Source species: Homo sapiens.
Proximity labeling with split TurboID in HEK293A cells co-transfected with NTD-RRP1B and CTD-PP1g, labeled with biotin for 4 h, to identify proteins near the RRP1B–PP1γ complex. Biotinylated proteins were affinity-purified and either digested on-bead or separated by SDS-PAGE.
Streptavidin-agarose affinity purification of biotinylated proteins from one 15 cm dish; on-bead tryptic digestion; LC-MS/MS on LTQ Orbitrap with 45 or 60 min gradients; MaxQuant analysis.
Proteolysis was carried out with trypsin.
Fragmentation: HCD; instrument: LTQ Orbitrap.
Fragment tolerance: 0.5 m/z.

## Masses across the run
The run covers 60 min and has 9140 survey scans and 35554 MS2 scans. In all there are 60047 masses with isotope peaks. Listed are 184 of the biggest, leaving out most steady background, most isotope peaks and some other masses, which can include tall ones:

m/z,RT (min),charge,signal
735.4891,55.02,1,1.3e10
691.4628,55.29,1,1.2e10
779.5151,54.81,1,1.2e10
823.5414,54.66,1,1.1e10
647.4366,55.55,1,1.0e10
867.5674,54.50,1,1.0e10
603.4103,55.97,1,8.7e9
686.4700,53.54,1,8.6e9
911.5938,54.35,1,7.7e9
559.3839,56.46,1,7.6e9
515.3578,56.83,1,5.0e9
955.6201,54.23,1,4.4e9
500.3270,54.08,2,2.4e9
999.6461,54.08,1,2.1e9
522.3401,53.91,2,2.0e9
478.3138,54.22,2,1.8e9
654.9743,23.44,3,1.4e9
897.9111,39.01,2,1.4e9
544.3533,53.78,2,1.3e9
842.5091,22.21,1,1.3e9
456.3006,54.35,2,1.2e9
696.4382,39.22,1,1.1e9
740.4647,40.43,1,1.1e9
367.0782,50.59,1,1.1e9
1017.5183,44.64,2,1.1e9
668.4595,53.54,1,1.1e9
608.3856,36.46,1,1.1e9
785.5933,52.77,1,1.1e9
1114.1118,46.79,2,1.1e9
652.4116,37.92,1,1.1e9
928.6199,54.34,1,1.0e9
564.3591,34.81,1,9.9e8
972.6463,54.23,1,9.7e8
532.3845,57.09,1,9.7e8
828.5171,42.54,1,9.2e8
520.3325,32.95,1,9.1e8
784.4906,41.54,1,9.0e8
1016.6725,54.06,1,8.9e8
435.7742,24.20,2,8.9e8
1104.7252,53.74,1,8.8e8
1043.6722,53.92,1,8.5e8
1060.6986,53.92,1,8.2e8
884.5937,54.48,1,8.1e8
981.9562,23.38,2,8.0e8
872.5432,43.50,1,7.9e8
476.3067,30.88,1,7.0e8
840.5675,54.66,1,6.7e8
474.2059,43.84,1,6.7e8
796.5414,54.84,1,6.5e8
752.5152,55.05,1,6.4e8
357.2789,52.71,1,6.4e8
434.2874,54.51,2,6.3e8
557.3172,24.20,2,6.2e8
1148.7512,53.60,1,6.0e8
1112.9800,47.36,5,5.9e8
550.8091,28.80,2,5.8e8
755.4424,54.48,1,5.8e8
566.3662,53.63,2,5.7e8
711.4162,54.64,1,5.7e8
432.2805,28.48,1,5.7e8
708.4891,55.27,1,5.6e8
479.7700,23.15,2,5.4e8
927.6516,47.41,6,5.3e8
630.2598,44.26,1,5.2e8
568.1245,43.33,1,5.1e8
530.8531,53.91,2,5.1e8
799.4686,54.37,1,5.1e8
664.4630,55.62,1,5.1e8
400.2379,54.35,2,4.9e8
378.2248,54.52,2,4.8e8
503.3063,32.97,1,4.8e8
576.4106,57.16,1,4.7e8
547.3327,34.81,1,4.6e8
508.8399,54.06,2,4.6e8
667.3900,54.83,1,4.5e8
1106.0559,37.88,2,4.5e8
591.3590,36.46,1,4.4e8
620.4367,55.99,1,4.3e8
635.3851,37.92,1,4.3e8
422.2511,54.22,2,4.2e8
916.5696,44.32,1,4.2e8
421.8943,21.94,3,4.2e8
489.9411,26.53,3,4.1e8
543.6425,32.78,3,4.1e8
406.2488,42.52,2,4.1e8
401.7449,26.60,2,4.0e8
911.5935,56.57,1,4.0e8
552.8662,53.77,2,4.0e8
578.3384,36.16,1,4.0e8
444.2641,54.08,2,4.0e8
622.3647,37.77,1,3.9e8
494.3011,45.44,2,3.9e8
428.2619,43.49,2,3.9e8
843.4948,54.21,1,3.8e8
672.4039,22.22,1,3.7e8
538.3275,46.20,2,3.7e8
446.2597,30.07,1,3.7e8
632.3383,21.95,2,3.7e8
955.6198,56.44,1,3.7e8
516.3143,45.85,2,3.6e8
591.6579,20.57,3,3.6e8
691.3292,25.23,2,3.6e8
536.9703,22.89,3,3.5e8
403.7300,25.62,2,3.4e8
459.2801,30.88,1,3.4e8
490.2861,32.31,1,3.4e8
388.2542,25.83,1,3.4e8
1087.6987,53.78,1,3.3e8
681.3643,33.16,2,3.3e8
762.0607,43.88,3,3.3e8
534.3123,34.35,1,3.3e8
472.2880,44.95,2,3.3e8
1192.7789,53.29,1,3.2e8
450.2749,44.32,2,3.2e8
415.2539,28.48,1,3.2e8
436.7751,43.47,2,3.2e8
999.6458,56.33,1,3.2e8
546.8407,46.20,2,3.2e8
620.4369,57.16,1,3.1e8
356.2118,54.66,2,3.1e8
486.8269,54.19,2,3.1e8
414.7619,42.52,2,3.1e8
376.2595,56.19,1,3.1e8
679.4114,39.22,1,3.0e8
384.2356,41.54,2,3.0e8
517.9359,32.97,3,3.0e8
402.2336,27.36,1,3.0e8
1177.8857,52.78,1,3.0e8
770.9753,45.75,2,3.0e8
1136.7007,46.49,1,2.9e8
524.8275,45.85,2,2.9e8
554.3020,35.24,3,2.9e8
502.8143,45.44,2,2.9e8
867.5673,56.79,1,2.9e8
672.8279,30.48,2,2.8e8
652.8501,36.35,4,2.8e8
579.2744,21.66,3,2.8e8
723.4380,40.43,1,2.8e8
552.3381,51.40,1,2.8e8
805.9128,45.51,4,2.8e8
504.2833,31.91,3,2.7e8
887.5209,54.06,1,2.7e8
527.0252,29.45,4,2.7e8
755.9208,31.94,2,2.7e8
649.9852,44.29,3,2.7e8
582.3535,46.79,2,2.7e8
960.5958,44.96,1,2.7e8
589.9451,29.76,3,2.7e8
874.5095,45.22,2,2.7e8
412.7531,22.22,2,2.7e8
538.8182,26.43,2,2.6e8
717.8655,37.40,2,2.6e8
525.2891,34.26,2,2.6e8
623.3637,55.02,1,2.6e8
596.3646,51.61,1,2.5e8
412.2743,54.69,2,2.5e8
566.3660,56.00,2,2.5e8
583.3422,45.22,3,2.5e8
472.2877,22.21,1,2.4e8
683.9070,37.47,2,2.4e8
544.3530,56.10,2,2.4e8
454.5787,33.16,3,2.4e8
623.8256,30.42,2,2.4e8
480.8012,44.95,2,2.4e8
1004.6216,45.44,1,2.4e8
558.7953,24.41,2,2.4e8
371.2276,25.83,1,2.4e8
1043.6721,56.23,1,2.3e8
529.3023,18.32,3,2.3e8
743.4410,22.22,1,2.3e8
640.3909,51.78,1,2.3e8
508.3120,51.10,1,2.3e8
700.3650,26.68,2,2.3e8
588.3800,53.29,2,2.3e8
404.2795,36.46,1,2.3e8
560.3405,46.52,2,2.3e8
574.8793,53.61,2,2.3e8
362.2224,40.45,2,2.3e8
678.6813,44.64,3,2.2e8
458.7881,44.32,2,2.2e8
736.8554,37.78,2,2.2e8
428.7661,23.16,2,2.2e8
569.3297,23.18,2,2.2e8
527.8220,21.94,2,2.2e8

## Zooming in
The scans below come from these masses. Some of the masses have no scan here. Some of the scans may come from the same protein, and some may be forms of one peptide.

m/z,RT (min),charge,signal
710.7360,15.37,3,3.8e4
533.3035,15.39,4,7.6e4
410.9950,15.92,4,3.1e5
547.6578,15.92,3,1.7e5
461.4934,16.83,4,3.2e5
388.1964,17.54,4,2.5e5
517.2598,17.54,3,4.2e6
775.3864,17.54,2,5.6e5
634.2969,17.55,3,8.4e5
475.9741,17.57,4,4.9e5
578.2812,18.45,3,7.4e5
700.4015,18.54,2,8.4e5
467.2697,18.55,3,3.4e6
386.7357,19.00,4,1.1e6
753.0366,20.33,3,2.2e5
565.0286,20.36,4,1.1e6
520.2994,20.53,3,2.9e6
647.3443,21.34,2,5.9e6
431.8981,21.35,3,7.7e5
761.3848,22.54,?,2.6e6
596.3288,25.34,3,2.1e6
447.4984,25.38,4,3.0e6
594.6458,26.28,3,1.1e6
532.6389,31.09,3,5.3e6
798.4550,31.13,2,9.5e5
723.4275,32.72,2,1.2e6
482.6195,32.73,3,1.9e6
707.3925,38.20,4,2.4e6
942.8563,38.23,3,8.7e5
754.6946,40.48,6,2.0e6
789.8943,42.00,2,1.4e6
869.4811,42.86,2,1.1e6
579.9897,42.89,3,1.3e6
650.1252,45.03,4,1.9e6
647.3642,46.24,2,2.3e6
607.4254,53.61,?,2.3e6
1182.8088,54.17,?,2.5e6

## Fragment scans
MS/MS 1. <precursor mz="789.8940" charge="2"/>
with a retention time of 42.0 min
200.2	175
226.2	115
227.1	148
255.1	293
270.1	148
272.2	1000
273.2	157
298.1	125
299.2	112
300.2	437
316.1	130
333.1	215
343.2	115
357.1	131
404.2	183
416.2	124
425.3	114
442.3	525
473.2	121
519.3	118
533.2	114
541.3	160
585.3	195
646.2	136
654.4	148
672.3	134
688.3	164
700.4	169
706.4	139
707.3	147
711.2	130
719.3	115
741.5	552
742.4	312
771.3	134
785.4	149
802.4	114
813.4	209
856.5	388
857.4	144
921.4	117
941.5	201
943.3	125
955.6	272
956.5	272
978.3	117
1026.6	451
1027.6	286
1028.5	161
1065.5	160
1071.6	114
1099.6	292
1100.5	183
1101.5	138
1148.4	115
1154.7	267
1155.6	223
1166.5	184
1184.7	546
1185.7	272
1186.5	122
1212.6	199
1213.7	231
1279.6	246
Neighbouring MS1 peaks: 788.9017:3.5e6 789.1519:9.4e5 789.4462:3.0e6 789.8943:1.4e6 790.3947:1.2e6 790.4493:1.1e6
Sequence: no peptide assigned

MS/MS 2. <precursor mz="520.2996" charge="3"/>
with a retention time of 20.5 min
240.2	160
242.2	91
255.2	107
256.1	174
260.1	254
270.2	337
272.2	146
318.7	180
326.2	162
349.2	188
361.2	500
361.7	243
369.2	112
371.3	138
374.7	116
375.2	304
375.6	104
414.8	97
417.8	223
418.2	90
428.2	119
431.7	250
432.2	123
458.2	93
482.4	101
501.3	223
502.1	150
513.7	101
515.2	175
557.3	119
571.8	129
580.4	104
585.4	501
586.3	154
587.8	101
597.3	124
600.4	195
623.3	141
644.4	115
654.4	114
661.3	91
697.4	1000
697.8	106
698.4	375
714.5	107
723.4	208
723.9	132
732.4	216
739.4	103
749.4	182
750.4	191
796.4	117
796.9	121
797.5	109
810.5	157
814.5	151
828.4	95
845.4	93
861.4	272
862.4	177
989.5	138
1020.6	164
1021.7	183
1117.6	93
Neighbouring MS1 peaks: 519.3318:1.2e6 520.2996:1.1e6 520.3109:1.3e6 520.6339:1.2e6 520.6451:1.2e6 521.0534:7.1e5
Sequence: LAEKKQFEPVEIK
ID confidence: almost certain
Marked peaks:
260.1	y2
585.4	y5
714.5	y6
861.4	y7
989.5	y8
1117.6	y9
623.3	y10^2
723.4	y12^2
845.4	b7
371.3	y3-H2O
586.3	y5 M+1
862.4	y7 M+1

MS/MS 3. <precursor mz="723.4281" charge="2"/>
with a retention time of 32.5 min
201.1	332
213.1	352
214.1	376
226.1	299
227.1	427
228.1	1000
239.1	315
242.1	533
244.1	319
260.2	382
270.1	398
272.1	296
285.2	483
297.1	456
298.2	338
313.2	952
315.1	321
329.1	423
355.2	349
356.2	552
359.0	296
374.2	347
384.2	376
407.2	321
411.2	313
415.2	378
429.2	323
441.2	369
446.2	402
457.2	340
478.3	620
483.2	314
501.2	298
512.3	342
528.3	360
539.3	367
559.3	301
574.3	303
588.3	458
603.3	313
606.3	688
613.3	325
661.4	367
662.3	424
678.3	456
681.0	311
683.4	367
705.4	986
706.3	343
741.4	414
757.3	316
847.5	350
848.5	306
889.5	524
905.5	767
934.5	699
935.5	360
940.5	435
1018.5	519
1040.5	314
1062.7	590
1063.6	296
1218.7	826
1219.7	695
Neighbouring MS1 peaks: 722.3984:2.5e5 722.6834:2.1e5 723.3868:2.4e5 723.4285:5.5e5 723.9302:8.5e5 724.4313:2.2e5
Sequence: VKGVQSAAVQAFLK
ID confidence: almost certain
Marked peaks:
260.2	y2
407.2	y3
478.3	y4
606.3	y5
705.4	y6
847.5	y8
934.5	y9
1062.7	y10
1218.7	y12
228.1	b2
285.2	b3
384.2	b4
512.3	b5
741.4	b8
242.1	y2-H2O
706.3	y6 M+1
935.5	y9 M+1
1063.6	y10 M+1
1219.7	y12 M+1

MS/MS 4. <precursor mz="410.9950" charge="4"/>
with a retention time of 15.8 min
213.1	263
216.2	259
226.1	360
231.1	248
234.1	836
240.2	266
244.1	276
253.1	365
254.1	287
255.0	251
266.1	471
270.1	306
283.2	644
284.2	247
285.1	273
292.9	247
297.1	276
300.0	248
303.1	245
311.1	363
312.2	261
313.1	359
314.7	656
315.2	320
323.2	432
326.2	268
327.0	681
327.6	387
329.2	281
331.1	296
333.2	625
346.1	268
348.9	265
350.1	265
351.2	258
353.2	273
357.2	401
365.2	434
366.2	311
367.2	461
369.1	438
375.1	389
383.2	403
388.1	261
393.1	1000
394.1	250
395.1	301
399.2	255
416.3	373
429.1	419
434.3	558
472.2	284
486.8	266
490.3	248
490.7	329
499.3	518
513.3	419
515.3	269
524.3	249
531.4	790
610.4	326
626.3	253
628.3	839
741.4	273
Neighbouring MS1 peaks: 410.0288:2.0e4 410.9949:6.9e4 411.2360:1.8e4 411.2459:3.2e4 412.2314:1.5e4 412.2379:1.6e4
Sequence: KKLETDGKLPPTVSK
ID confidence: almost certain
Marked peaks:
234.1	y2
333.2	y3
434.3	y4
531.4	y5
628.3	y6
741.4	y7
499.3	b4
240.2	b2-NH3
353.2	b3-NH3

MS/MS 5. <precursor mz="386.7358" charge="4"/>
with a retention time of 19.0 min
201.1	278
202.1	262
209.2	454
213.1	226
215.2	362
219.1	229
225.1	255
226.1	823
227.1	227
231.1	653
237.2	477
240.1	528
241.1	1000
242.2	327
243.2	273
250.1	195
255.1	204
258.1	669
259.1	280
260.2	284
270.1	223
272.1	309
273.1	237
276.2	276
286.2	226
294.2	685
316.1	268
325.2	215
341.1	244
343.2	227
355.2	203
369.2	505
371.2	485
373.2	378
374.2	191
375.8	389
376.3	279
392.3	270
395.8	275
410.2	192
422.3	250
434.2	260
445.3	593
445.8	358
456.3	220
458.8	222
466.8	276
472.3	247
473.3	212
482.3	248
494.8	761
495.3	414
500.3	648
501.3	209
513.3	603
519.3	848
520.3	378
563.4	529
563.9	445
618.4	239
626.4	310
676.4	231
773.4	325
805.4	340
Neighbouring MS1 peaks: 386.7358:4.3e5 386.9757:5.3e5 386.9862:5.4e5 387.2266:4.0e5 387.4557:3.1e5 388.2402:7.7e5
Sequence: IKELQKGEVPKFK
ID confidence: almost certain
Marked peaks:
294.2	y2
422.3	y3
519.3	y4
618.4	y5
250.1	y6^3
513.3	b9^2
626.4	b11^2
276.2	y2-H2O
225.1	b2-NH3
343.2	a3
371.2	b3 or b6^2
466.8	y8^2 or b12^3
520.3	y4 M+1

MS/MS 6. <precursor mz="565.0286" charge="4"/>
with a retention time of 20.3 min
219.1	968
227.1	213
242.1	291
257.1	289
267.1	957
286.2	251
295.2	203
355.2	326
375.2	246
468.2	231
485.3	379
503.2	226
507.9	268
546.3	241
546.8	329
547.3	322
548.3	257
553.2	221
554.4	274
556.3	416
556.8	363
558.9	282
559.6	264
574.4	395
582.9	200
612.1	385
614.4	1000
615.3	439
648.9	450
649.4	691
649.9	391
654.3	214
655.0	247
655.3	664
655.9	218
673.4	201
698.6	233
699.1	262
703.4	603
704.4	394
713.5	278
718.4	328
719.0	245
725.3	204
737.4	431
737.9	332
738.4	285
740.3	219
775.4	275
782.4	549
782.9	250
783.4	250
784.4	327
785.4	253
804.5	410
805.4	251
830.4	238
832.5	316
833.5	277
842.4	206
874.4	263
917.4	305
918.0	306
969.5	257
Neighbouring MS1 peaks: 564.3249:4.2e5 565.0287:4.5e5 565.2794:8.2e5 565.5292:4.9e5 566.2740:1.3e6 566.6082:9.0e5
Sequence: YMESSWKEQQKEEAKSLR
ID confidence: almost certain
Marked peaks:
375.2	y3
503.2	y4
574.4	y5
703.4	y6
832.5	y7
673.4	y11^2
737.4	y12^2
830.4	y13^2
874.4	y14^2
918.0	y15^2
612.1	y15^3
655.3	y16^3
295.2	b2
784.4	b6
649.4	b10^2
713.5	b11^2
842.4	b13^2
267.1	a2

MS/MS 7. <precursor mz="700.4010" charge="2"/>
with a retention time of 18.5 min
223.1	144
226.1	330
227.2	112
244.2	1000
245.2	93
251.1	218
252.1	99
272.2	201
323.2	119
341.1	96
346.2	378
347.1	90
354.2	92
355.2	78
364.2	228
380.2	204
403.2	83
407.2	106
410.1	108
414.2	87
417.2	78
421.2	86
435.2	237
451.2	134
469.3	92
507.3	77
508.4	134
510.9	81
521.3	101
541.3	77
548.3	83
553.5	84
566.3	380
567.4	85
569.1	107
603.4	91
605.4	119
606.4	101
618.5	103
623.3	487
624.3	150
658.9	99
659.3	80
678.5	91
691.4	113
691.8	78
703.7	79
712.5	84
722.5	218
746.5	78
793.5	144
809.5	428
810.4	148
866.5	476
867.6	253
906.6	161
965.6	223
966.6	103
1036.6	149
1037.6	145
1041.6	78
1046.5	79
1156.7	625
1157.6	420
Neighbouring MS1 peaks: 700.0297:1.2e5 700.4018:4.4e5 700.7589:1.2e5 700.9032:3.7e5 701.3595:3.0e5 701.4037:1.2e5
Sequence: YSLAVGPPKKDPK
ID confidence: almost certain
Marked peaks:
244.2	y2
712.5	y6
809.5	y7
866.5	y8
965.6	y9
1036.6	y10
251.1	b2
364.2	b3
435.2	b4
1041.6	b10
1156.7	b11
226.1	y2-H2O
469.3	y4-H2O
566.3	y11-H2O^2
346.2	b3-H2O
417.2	b4-H2O
223.1	a2
407.2	a4
691.4	precursor-H2O^2
810.4	y7 M+1
867.6	y8 M+1
966.6	y9 M+1
1157.6	b11 M+1

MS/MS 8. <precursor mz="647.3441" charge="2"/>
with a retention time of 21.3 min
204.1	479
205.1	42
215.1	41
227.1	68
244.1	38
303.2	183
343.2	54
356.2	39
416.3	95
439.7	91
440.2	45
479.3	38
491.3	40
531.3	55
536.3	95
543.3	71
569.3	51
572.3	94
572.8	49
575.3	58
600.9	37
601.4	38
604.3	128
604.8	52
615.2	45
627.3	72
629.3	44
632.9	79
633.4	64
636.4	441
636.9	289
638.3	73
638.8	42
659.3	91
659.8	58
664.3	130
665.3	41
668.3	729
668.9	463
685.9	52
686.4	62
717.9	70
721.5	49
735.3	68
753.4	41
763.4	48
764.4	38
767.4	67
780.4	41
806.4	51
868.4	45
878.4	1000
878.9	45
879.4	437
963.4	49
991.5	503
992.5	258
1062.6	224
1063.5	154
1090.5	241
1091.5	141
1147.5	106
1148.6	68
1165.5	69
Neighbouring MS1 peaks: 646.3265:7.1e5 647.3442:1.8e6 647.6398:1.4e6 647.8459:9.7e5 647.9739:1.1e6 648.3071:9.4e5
Sequence: SRYEQVDLVGK
ID confidence: almost certain
Marked peaks:
204.1	y2
303.2	y3
416.3	y4
531.3	y5
604.3	y10^2
244.1	b2
536.3	b4
664.3	b5
763.4	b6
878.4	b7
439.7	b7^2
991.5	b8
1090.5	b9
1147.5	b10
227.1	b2-NH3
963.4	a8
1062.6	a9
638.3	precursor-H2O^2
665.3	b5 M+1
992.5	b8 M+1
1091.5	b9 M+1
1148.6	b10 M+1

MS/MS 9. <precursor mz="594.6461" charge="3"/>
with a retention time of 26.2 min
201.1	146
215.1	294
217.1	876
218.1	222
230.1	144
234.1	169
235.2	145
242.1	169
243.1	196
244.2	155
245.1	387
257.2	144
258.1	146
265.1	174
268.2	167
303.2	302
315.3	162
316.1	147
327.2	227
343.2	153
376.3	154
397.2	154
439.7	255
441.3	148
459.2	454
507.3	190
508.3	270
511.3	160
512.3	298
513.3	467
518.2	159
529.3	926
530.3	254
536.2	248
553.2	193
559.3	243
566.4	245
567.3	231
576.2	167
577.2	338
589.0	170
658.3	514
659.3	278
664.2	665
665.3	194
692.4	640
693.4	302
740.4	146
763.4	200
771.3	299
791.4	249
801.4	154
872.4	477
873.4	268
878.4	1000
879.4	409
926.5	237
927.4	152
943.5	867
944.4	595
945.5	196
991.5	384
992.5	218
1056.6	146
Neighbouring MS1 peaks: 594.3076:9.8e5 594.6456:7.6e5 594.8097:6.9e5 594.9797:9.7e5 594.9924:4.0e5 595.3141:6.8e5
Relative to scan 8, this peptide measures about 488.24 Da heavier. Recurring here: scan 8's b4, b5, b6, b7, b7^2 and b8. Shifted by that mass: scan 8's y2 to 692.4 (y6 here), y3 to 791.4 (y7 here).
Sequence: SRYEQVDLVGKMTQK
ID confidence: almost certain
Marked peaks:
376.3	y3
507.3	y4
692.4	y6
791.4	y7
459.2	y12^3
536.2	b4
664.2	b5
763.4	b6
878.4	b7
439.7	b7^2
991.5	b8
257.2	y2-H2O
258.1	y2-NH3
518.2	b4-H2O
589.0	precursor-H2O^3
665.3	b5 M+1
693.4	y6 M+1
879.4	b7 M+1
992.5	b8 M+1

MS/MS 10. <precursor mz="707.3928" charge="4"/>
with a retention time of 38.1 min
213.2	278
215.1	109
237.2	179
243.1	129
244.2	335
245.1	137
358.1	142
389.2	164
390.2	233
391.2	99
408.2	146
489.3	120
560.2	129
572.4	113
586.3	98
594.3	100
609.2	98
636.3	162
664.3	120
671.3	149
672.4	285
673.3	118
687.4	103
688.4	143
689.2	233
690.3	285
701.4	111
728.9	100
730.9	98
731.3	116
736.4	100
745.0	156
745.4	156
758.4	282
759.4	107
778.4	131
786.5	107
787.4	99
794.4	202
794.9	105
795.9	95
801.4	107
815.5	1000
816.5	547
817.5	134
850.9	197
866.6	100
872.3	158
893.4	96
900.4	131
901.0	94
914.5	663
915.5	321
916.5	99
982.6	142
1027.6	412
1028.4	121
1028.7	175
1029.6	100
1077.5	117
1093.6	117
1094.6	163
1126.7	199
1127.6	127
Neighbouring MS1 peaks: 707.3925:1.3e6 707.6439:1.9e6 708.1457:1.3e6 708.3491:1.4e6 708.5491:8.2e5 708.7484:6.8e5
Sequence: VLEDSDLKKSDIDEIVLVGGSTRIPK
ID confidence: almost certain
Marked peaks:
244.2	y2
701.4	y6
758.4	y7
815.5	y8
408.2	y8^2
914.5	y9
1027.6	y10
1126.7	y11
1028.4	y19^2
213.2	b2
672.4	b12^2
794.4	b14^2
850.9	b15^2
901.0	b16^2
759.4	y7 M+1
816.5	y8 M+1
915.5	y9 M+1
1127.6	y11 M+1

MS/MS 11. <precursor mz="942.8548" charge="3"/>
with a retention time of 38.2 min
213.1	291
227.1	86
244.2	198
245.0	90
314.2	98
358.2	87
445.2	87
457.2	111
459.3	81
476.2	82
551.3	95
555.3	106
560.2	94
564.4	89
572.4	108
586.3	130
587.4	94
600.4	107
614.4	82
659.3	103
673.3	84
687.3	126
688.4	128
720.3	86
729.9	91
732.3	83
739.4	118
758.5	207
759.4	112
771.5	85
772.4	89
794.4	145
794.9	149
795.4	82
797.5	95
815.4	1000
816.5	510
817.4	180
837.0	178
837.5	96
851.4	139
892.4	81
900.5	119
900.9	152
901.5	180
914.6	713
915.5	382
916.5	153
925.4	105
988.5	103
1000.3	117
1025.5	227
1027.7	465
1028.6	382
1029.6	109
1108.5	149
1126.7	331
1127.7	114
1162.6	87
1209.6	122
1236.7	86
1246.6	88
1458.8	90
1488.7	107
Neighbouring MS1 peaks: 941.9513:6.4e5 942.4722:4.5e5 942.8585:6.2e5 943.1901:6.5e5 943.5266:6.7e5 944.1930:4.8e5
Same neutral mass as scan 10, in a different charge state and at about the same time. The peaks in common include that scan's b14^2, b16^2, y2, y7, y8, y9, y10 and y11.
Sequence: VLEDSDLKKSDIDEIVLVGGSTRIPK
ID confidence: almost certain
Marked peaks:
244.2	y2
614.4	y5
758.5	y7
815.4	y8
914.6	y9
1027.7	y10
1126.7	y11
213.1	b2
457.2	b4
659.3	b6
772.4	b7
1458.8	b13
729.9	b13^2
794.4	b14^2
900.9	b16^2
227.1	y2-NH3
797.5	y8-H2O
314.2	a3
759.4	y7 M+1
816.5	y8 M+1
915.5	y9 M+1
1127.7	y11 M+1

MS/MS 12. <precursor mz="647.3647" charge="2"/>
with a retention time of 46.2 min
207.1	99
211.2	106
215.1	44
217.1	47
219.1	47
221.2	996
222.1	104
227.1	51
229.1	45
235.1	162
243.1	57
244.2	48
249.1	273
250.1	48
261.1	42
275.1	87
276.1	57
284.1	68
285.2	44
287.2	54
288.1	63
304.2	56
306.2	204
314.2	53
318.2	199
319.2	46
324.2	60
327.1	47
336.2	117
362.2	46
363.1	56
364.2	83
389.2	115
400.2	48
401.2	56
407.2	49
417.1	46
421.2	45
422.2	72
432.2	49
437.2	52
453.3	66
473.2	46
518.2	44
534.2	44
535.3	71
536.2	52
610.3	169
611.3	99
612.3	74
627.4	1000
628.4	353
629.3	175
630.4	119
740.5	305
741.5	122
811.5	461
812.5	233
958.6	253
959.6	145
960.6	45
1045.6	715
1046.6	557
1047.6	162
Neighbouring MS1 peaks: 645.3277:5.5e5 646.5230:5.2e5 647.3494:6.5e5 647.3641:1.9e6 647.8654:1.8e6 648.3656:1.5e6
Sequence: TFSFAIPLIER
ID confidence: almost certain
Marked peaks:
304.2	y2
417.1	y3
627.4	y5
314.2	y5^2
740.5	y6
811.5	y7
958.6	y8
1045.6	y9
249.1	b2
336.2	b3
287.2	y2-NH3
400.2	y3-NH3
610.3	y5-NH3
318.2	b3-H2O
221.2	a2
628.4	y5 M+1
741.5	y6 M+1
812.5	y7 M+1
959.6	y8 M+1
1046.6	y9 M+1

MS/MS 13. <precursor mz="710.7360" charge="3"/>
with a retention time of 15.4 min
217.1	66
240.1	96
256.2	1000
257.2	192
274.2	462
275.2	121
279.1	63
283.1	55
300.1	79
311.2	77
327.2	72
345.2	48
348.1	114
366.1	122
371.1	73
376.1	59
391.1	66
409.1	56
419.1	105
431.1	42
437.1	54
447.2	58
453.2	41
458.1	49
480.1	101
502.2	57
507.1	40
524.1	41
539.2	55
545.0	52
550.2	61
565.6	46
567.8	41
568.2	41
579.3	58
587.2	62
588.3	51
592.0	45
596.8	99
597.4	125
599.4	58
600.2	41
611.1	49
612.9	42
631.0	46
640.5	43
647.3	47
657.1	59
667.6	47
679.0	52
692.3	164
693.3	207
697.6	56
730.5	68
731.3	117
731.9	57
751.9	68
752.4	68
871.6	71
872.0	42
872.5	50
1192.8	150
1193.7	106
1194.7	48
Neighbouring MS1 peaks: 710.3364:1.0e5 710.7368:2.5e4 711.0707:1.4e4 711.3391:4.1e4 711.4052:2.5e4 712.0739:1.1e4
Sequence: SETAPAAPAAAPPAEKAPVKKK
ID confidence: highly likely
Marked peaks:
502.2	y4
599.4	y5
1192.8	y11
597.4	y11^2
751.9	y15^2
871.6	y18^2
217.1	b2
731.3	b16^2
371.1	b4-H2O
539.2	b6-H2O
1193.7	y11 M+1

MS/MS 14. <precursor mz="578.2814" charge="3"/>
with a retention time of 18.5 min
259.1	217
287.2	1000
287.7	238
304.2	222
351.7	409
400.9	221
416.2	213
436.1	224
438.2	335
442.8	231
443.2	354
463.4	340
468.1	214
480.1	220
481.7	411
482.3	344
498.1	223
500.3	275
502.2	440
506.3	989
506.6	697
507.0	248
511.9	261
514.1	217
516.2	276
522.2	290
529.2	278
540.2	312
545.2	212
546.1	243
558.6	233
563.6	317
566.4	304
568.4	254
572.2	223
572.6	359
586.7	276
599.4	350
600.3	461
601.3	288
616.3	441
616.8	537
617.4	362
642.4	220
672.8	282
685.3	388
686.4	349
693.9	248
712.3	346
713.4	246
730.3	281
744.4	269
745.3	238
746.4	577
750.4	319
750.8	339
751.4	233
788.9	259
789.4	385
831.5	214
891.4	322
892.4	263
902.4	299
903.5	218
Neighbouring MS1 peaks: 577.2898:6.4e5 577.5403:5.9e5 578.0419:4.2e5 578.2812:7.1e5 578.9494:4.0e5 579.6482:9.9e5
Sequence: SEERPMTAEELRER
ID confidence: almost certain
Marked peaks:
304.2	y2
831.5	y6
616.8	y10^2
463.4	y11^3
599.4	b5
730.3	b6
516.2	b9^2
416.2	b7^2 or y6^2
442.8	b8-H2O^2 or y7-H2O^2
502.2	b4 or y8^2
902.4	y7 or b8
572.6	precursor-H2O^3

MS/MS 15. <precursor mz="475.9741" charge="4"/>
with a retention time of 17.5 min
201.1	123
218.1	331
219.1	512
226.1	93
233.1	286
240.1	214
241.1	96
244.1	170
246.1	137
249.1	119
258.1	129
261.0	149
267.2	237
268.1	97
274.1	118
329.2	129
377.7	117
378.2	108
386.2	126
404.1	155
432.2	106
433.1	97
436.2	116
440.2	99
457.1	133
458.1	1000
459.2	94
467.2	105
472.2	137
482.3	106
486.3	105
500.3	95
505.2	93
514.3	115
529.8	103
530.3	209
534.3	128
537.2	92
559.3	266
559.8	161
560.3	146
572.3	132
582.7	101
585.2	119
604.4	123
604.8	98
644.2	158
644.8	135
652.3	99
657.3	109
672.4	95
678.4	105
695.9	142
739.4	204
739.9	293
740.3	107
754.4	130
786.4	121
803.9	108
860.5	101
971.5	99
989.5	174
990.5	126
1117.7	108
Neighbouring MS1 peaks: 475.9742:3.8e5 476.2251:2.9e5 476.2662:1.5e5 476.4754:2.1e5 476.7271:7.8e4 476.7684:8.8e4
Compared with scan 6, the neutral mass is about 356.22 Da lighter. Moved by the same mass, divided by the ion's charge: scan 6's y5 to 218.1 (y2 here), y12^2 to 559.3 (y9^2 here), y13^2 to 652.3 (y10^2 here), y14^2 to 695.9 (y11^2 here), y15^2 to 739.4 (y12^2 here).
Sequence: YMESSWKEQQKEEAK
ID confidence: almost certain
Marked peaks:
218.1	y2
604.4	y5
860.5	y7
989.5	y8
1117.7	y9
559.3	y9^2
652.3	y10^2
695.9	y11^2
739.4	y12^2
803.9	y13^2
585.2	b9^2
201.1	y2-NH3
329.2	y3-H2O
267.2	a2
990.5	y8 M+1

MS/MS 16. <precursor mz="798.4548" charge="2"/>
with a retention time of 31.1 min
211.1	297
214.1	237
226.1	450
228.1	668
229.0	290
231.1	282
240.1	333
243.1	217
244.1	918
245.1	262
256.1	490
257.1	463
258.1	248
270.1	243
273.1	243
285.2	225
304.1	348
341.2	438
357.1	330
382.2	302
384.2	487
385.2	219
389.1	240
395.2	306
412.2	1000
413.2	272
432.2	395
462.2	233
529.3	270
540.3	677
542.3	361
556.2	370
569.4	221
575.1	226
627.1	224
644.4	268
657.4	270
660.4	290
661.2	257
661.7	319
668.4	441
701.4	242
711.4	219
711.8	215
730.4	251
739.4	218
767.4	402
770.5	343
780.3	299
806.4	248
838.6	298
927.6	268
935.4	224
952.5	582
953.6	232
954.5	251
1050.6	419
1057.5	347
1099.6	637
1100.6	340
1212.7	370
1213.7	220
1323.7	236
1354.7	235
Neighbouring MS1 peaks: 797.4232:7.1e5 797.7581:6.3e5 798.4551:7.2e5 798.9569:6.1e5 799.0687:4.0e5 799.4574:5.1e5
Sequence: GVVQLFNAVQKHQK
ID confidence: almost certain
Marked peaks:
412.2	y3
540.3	y4
668.4	y5
767.4	y6
838.6	y7
952.5	y8
1099.6	y9
1212.7	y10
256.1	b3
384.2	b4
644.4	b6
1323.7	y11-NH3
228.1	a3
413.2	y3 M+1
953.6	y8 M+1
1100.6	y9 M+1
1213.7	y10 M+1

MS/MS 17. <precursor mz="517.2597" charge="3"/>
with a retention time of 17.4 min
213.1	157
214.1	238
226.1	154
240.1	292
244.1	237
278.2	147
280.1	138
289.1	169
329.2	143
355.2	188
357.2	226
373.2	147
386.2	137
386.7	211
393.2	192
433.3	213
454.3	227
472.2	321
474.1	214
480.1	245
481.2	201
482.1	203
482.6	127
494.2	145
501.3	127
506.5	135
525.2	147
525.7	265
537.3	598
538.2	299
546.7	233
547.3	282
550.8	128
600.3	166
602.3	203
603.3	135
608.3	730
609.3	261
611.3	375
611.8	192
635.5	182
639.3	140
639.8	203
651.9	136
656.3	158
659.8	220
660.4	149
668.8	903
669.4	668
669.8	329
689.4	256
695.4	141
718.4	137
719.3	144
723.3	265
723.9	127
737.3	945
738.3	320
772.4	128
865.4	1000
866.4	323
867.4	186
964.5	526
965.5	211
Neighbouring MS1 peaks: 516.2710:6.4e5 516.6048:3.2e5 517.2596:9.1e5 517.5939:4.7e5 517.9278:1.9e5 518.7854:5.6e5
Sequence: NVDEKVKEAGSSMR
ID confidence: almost certain
Marked peaks:
393.2	y3
480.1	y4
537.3	y5
608.3	y6
737.3	y7
865.4	y8
433.3	y8^2
964.5	y9
546.7	y10^2
611.3	y11^2
668.8	y12^2
718.4	y13^2
214.1	b2
329.2	b3
472.2	b8^2
289.1	y2-NH3 or y8^3
609.3	y6 M+1
738.3	y7 M+1
866.4	y8 M+1
965.5	y9 M+1

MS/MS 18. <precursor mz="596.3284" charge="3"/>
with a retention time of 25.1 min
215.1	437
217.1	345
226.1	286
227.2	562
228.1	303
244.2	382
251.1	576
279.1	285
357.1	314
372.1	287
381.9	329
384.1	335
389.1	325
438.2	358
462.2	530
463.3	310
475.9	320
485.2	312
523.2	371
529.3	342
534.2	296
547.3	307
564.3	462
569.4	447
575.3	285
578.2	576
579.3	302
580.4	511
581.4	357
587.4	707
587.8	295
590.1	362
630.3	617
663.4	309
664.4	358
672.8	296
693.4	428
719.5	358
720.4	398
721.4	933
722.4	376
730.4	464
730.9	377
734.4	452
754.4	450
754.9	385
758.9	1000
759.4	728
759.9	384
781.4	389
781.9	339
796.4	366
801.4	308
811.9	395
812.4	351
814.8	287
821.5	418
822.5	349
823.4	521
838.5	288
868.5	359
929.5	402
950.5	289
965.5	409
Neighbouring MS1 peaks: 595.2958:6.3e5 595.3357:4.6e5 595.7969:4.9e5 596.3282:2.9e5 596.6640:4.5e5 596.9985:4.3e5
Sequence: AAQGPQRLPFPTGYKR
ID confidence: highly likely
Marked peaks:
523.2	y4
721.4	y6
868.5	y7
965.5	y8
730.4	y12^2
758.9	y13^2
823.4	y14^2
534.2	b10^2
672.8	y11-H2O^2
722.4	y6 M+1

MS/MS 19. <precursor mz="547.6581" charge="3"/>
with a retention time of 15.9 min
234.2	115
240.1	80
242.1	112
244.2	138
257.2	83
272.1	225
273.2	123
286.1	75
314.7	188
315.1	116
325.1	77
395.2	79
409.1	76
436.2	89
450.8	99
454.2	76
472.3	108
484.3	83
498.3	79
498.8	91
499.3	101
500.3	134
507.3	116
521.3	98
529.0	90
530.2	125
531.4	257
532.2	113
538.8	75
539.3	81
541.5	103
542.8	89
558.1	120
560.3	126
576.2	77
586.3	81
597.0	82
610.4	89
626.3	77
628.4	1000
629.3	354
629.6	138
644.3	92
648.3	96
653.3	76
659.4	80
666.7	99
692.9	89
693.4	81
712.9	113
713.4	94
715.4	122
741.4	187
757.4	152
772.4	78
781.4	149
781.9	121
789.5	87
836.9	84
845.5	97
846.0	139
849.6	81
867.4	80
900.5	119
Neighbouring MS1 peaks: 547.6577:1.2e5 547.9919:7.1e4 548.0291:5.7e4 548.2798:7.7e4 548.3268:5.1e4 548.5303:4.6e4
The same neutral mass as scan 4, at another charge and at about the same time. The peaks in common include scan 4's b4, y2, y5, y6 and y7.
Sequence: KKLETDGKLPPTVSK
ID confidence: almost certain
Marked peaks:
234.2	y2
531.4	y5
628.4	y6
314.7	y6^2
741.4	y7
521.3	y10^2
692.9	y13^2
757.4	y14^2
257.2	b2
499.3	b4
715.4	b6
772.4	b7
900.5	b8
450.8	b8^2
507.3	b9^2
610.4	y6-H2O
240.1	b2-NH3
532.2	y5 M+1
629.3	y6 M+1

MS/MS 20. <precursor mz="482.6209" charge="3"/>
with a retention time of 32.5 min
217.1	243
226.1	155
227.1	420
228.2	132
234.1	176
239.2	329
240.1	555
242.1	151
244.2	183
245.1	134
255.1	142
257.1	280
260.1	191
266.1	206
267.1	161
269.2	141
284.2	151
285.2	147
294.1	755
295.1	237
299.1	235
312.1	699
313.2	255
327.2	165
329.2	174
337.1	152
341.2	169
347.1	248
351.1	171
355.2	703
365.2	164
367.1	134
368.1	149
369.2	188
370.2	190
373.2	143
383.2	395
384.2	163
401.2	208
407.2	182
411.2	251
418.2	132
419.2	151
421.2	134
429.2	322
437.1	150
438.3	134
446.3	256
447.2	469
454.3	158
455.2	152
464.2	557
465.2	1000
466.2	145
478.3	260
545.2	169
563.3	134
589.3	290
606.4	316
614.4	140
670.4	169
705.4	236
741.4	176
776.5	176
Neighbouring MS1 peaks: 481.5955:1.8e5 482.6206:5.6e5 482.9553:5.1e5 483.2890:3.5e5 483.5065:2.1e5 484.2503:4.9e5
The same neutral mass as scan 3, at another charge and at about the same time. The peaks in common include that scan's b8, y2, y3, y4, y5 and y6.
Sequence: VKGVQSAAVQAFLK
ID confidence: almost certain
Marked peaks:
260.1	y2
407.2	y3
478.3	y4
606.4	y5
705.4	y6
776.5	y7
670.4	b7
741.4	b8

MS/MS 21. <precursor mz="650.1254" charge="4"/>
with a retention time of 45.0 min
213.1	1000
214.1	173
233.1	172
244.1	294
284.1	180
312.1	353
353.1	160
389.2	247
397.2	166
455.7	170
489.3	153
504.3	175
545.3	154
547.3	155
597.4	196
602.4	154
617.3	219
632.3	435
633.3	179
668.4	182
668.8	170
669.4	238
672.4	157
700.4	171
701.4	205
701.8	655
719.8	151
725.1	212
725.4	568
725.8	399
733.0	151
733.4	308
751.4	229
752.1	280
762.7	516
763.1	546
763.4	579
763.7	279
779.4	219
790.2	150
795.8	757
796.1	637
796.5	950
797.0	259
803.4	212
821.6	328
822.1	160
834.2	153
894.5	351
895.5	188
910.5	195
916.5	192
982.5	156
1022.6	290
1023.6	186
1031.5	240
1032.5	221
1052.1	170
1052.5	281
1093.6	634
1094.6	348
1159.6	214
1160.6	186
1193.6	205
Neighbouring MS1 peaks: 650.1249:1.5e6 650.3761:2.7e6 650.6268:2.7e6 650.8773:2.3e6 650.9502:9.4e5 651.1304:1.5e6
Sequence: VLVLAPTRELANQVAKDFKDITR
ID confidence: almost certain
Marked peaks:
389.2	y3
504.3	y4
632.3	y5
779.4	y6
894.5	y7
1022.6	y8
1093.6	y9
1052.1	y18^2
701.8	y18^3
725.4	y19^3
763.1	y20^3
1193.6	y21^2
795.8	y21^3
213.1	b2
312.1	b3
910.5	b17^2
284.1	a3
547.3	y9^2 or b10^2
633.3	y5 M+1
895.5	y7 M+1
1023.6	y8 M+1
1094.6	y9 M+1

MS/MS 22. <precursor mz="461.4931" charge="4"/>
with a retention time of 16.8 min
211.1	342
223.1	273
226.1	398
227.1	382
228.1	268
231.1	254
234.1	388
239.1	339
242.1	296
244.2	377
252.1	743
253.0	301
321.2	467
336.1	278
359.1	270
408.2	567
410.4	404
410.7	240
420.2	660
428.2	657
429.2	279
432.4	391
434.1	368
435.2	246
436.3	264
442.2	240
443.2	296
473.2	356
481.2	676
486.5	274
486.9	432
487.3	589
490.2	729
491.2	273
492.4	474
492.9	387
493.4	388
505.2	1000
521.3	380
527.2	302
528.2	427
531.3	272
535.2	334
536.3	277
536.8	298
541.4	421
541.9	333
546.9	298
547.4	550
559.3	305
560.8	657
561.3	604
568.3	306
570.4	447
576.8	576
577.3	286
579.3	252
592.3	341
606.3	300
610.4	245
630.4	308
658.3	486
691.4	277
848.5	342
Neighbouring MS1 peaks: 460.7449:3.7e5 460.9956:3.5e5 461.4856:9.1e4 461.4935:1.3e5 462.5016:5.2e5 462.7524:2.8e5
Sequence: SRPSMANEKHLALSSSK
ID confidence: almost certain
Marked peaks:
234.1	y2
321.2	y3
408.2	y4
521.3	y5
592.3	y6
244.2	b2
428.2	b4
559.3	b5
630.4	b6

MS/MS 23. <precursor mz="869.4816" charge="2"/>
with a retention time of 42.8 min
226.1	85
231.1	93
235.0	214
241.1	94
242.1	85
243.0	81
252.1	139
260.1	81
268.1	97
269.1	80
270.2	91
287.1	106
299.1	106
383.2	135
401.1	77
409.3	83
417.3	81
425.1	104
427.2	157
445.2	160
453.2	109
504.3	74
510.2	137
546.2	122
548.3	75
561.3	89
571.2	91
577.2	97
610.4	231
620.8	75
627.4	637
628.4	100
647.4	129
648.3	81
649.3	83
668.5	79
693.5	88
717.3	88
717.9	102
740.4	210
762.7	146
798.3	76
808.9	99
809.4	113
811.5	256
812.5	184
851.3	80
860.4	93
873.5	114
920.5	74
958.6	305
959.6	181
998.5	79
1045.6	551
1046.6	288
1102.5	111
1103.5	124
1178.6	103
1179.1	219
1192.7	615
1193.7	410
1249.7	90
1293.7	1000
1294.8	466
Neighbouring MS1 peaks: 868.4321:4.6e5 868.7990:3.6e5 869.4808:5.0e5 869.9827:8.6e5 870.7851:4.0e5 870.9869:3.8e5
Relative to scan 12, this peptide measures about 444.23 Da heavier. Recurring here: scan 12's y3, y5, y6, y7, y8 and y9. Shifted by that mass: that scan's b2 to 693.5 (b7 here).
Sequence: TGTGKTFSFAIPLIER
ID confidence: almost certain
Marked peaks:
417.3	y3
627.4	y5
740.4	y6
811.5	y7
958.6	y8
1045.6	y9
1192.7	y10
1293.7	y11
647.4	y11^2
260.1	b3
445.2	b5
546.2	b6
693.5	b7
998.5	b10
717.9	b14^2
287.1	y2-NH3
610.4	y5-NH3
299.1	b4-H2O
427.2	b5-H2O
860.4	precursor-H2O^2
628.4	y5 M+1
959.6	y8 M+1
1046.6	y9 M+1
1193.7	y10 M+1
1294.8	y11 M+1

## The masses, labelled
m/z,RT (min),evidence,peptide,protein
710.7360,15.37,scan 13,SETAPAAPAAAPPAEKAPVKKK,H1-2
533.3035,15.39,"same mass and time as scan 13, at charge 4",SETAPAAPAAAPPAEKAPVKKK,H1-2
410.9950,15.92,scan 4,KKLETDGKLPPTVSK,SPTY2D1
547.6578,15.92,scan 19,KKLETDGKLPPTVSK,SPTY2D1
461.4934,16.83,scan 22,SRPSMANEKHLALSSSK,SPTY2D1
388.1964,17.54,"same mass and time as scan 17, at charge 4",NVDEKVKEAGSSMR,RRP15
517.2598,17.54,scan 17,NVDEKVKEAGSSMR,RRP15
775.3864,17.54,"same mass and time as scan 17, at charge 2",NVDEKVKEAGSSMR,RRP15
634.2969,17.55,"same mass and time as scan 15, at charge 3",YMESSWKEQQKEEAK,SPTY2D1
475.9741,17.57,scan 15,YMESSWKEQQKEEAK,SPTY2D1
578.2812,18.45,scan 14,SEERPMTAEELRER,SPTY2D1
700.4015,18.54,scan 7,YSLAVGPPKKDPK,SPTY2D1
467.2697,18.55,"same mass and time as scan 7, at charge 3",YSLAVGPPKKDPK,SPTY2D1
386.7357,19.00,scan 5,IKELQKGEVPKFK,TPX2
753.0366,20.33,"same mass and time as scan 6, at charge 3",YMESSWKEQQKEEAKSLR,SPTY2D1
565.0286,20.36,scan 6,YMESSWKEQQKEEAKSLR,SPTY2D1
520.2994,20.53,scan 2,LAEKKQFEPVEIK,SPTY2D1
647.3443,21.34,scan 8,SRYEQVDLVGK,DDX50
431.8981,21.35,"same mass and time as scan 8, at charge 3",SRYEQVDLVGK,DDX50
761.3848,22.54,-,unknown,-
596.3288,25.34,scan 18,AAQGPQRLPFPTGYKR,SPTY2D1
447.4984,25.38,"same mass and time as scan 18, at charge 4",AAQGPQRLPFPTGYKR,SPTY2D1
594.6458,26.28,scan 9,SRYEQVDLVGKMTQK,DDX50
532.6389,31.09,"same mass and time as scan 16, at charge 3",GVVQLFNAVQKHQK,RRP15
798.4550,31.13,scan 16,GVVQLFNAVQKHQK,RRP15
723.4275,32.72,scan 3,VKGVQSAAVQAFLK,SPTY2D1
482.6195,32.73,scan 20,VKGVQSAAVQAFLK,SPTY2D1
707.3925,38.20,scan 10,VLEDSDLKKSDIDEIVLVGGSTRIPK,HSPA5
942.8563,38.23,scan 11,VLEDSDLKKSDIDEIVLVGGSTRIPK,HSPA5
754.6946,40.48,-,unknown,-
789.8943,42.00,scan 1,unknown,-
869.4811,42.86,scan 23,TGTGKTFSFAIPLIER,DDX50
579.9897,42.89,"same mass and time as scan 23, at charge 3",TGTGKTFSFAIPLIER,DDX50
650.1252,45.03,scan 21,VLVLAPTRELANQVAKDFKDITR,DDX50
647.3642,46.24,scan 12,TFSFAIPLIER,DDX50
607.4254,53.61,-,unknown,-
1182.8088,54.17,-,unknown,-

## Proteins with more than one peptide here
- Scans 2, 3, 4, 6, 7, 14, 15, 18, 19, 20 and 22: 9 peptides of Protein SPT2 homolog (SPTY2D1, Q68D10). These scans cover residues 23-49, 175-187, 192-205, 215-229, 265-281, 568-583 and 640-657 of its 685 residues.
- Scans 8, 9, 12, 21 and 23: 5 peptides of ATP-dependent RNA helicase DDX50 (DDX50, Q9BQ39). These scans cover residues 183-198, 214-236 and 343-357 of its 737 residues.
- Scans 16 and 17: 2 peptides of RRP15-like protein (RRP15, Q9Y3B9). These scans cover residues 169-196 of its 282 residues.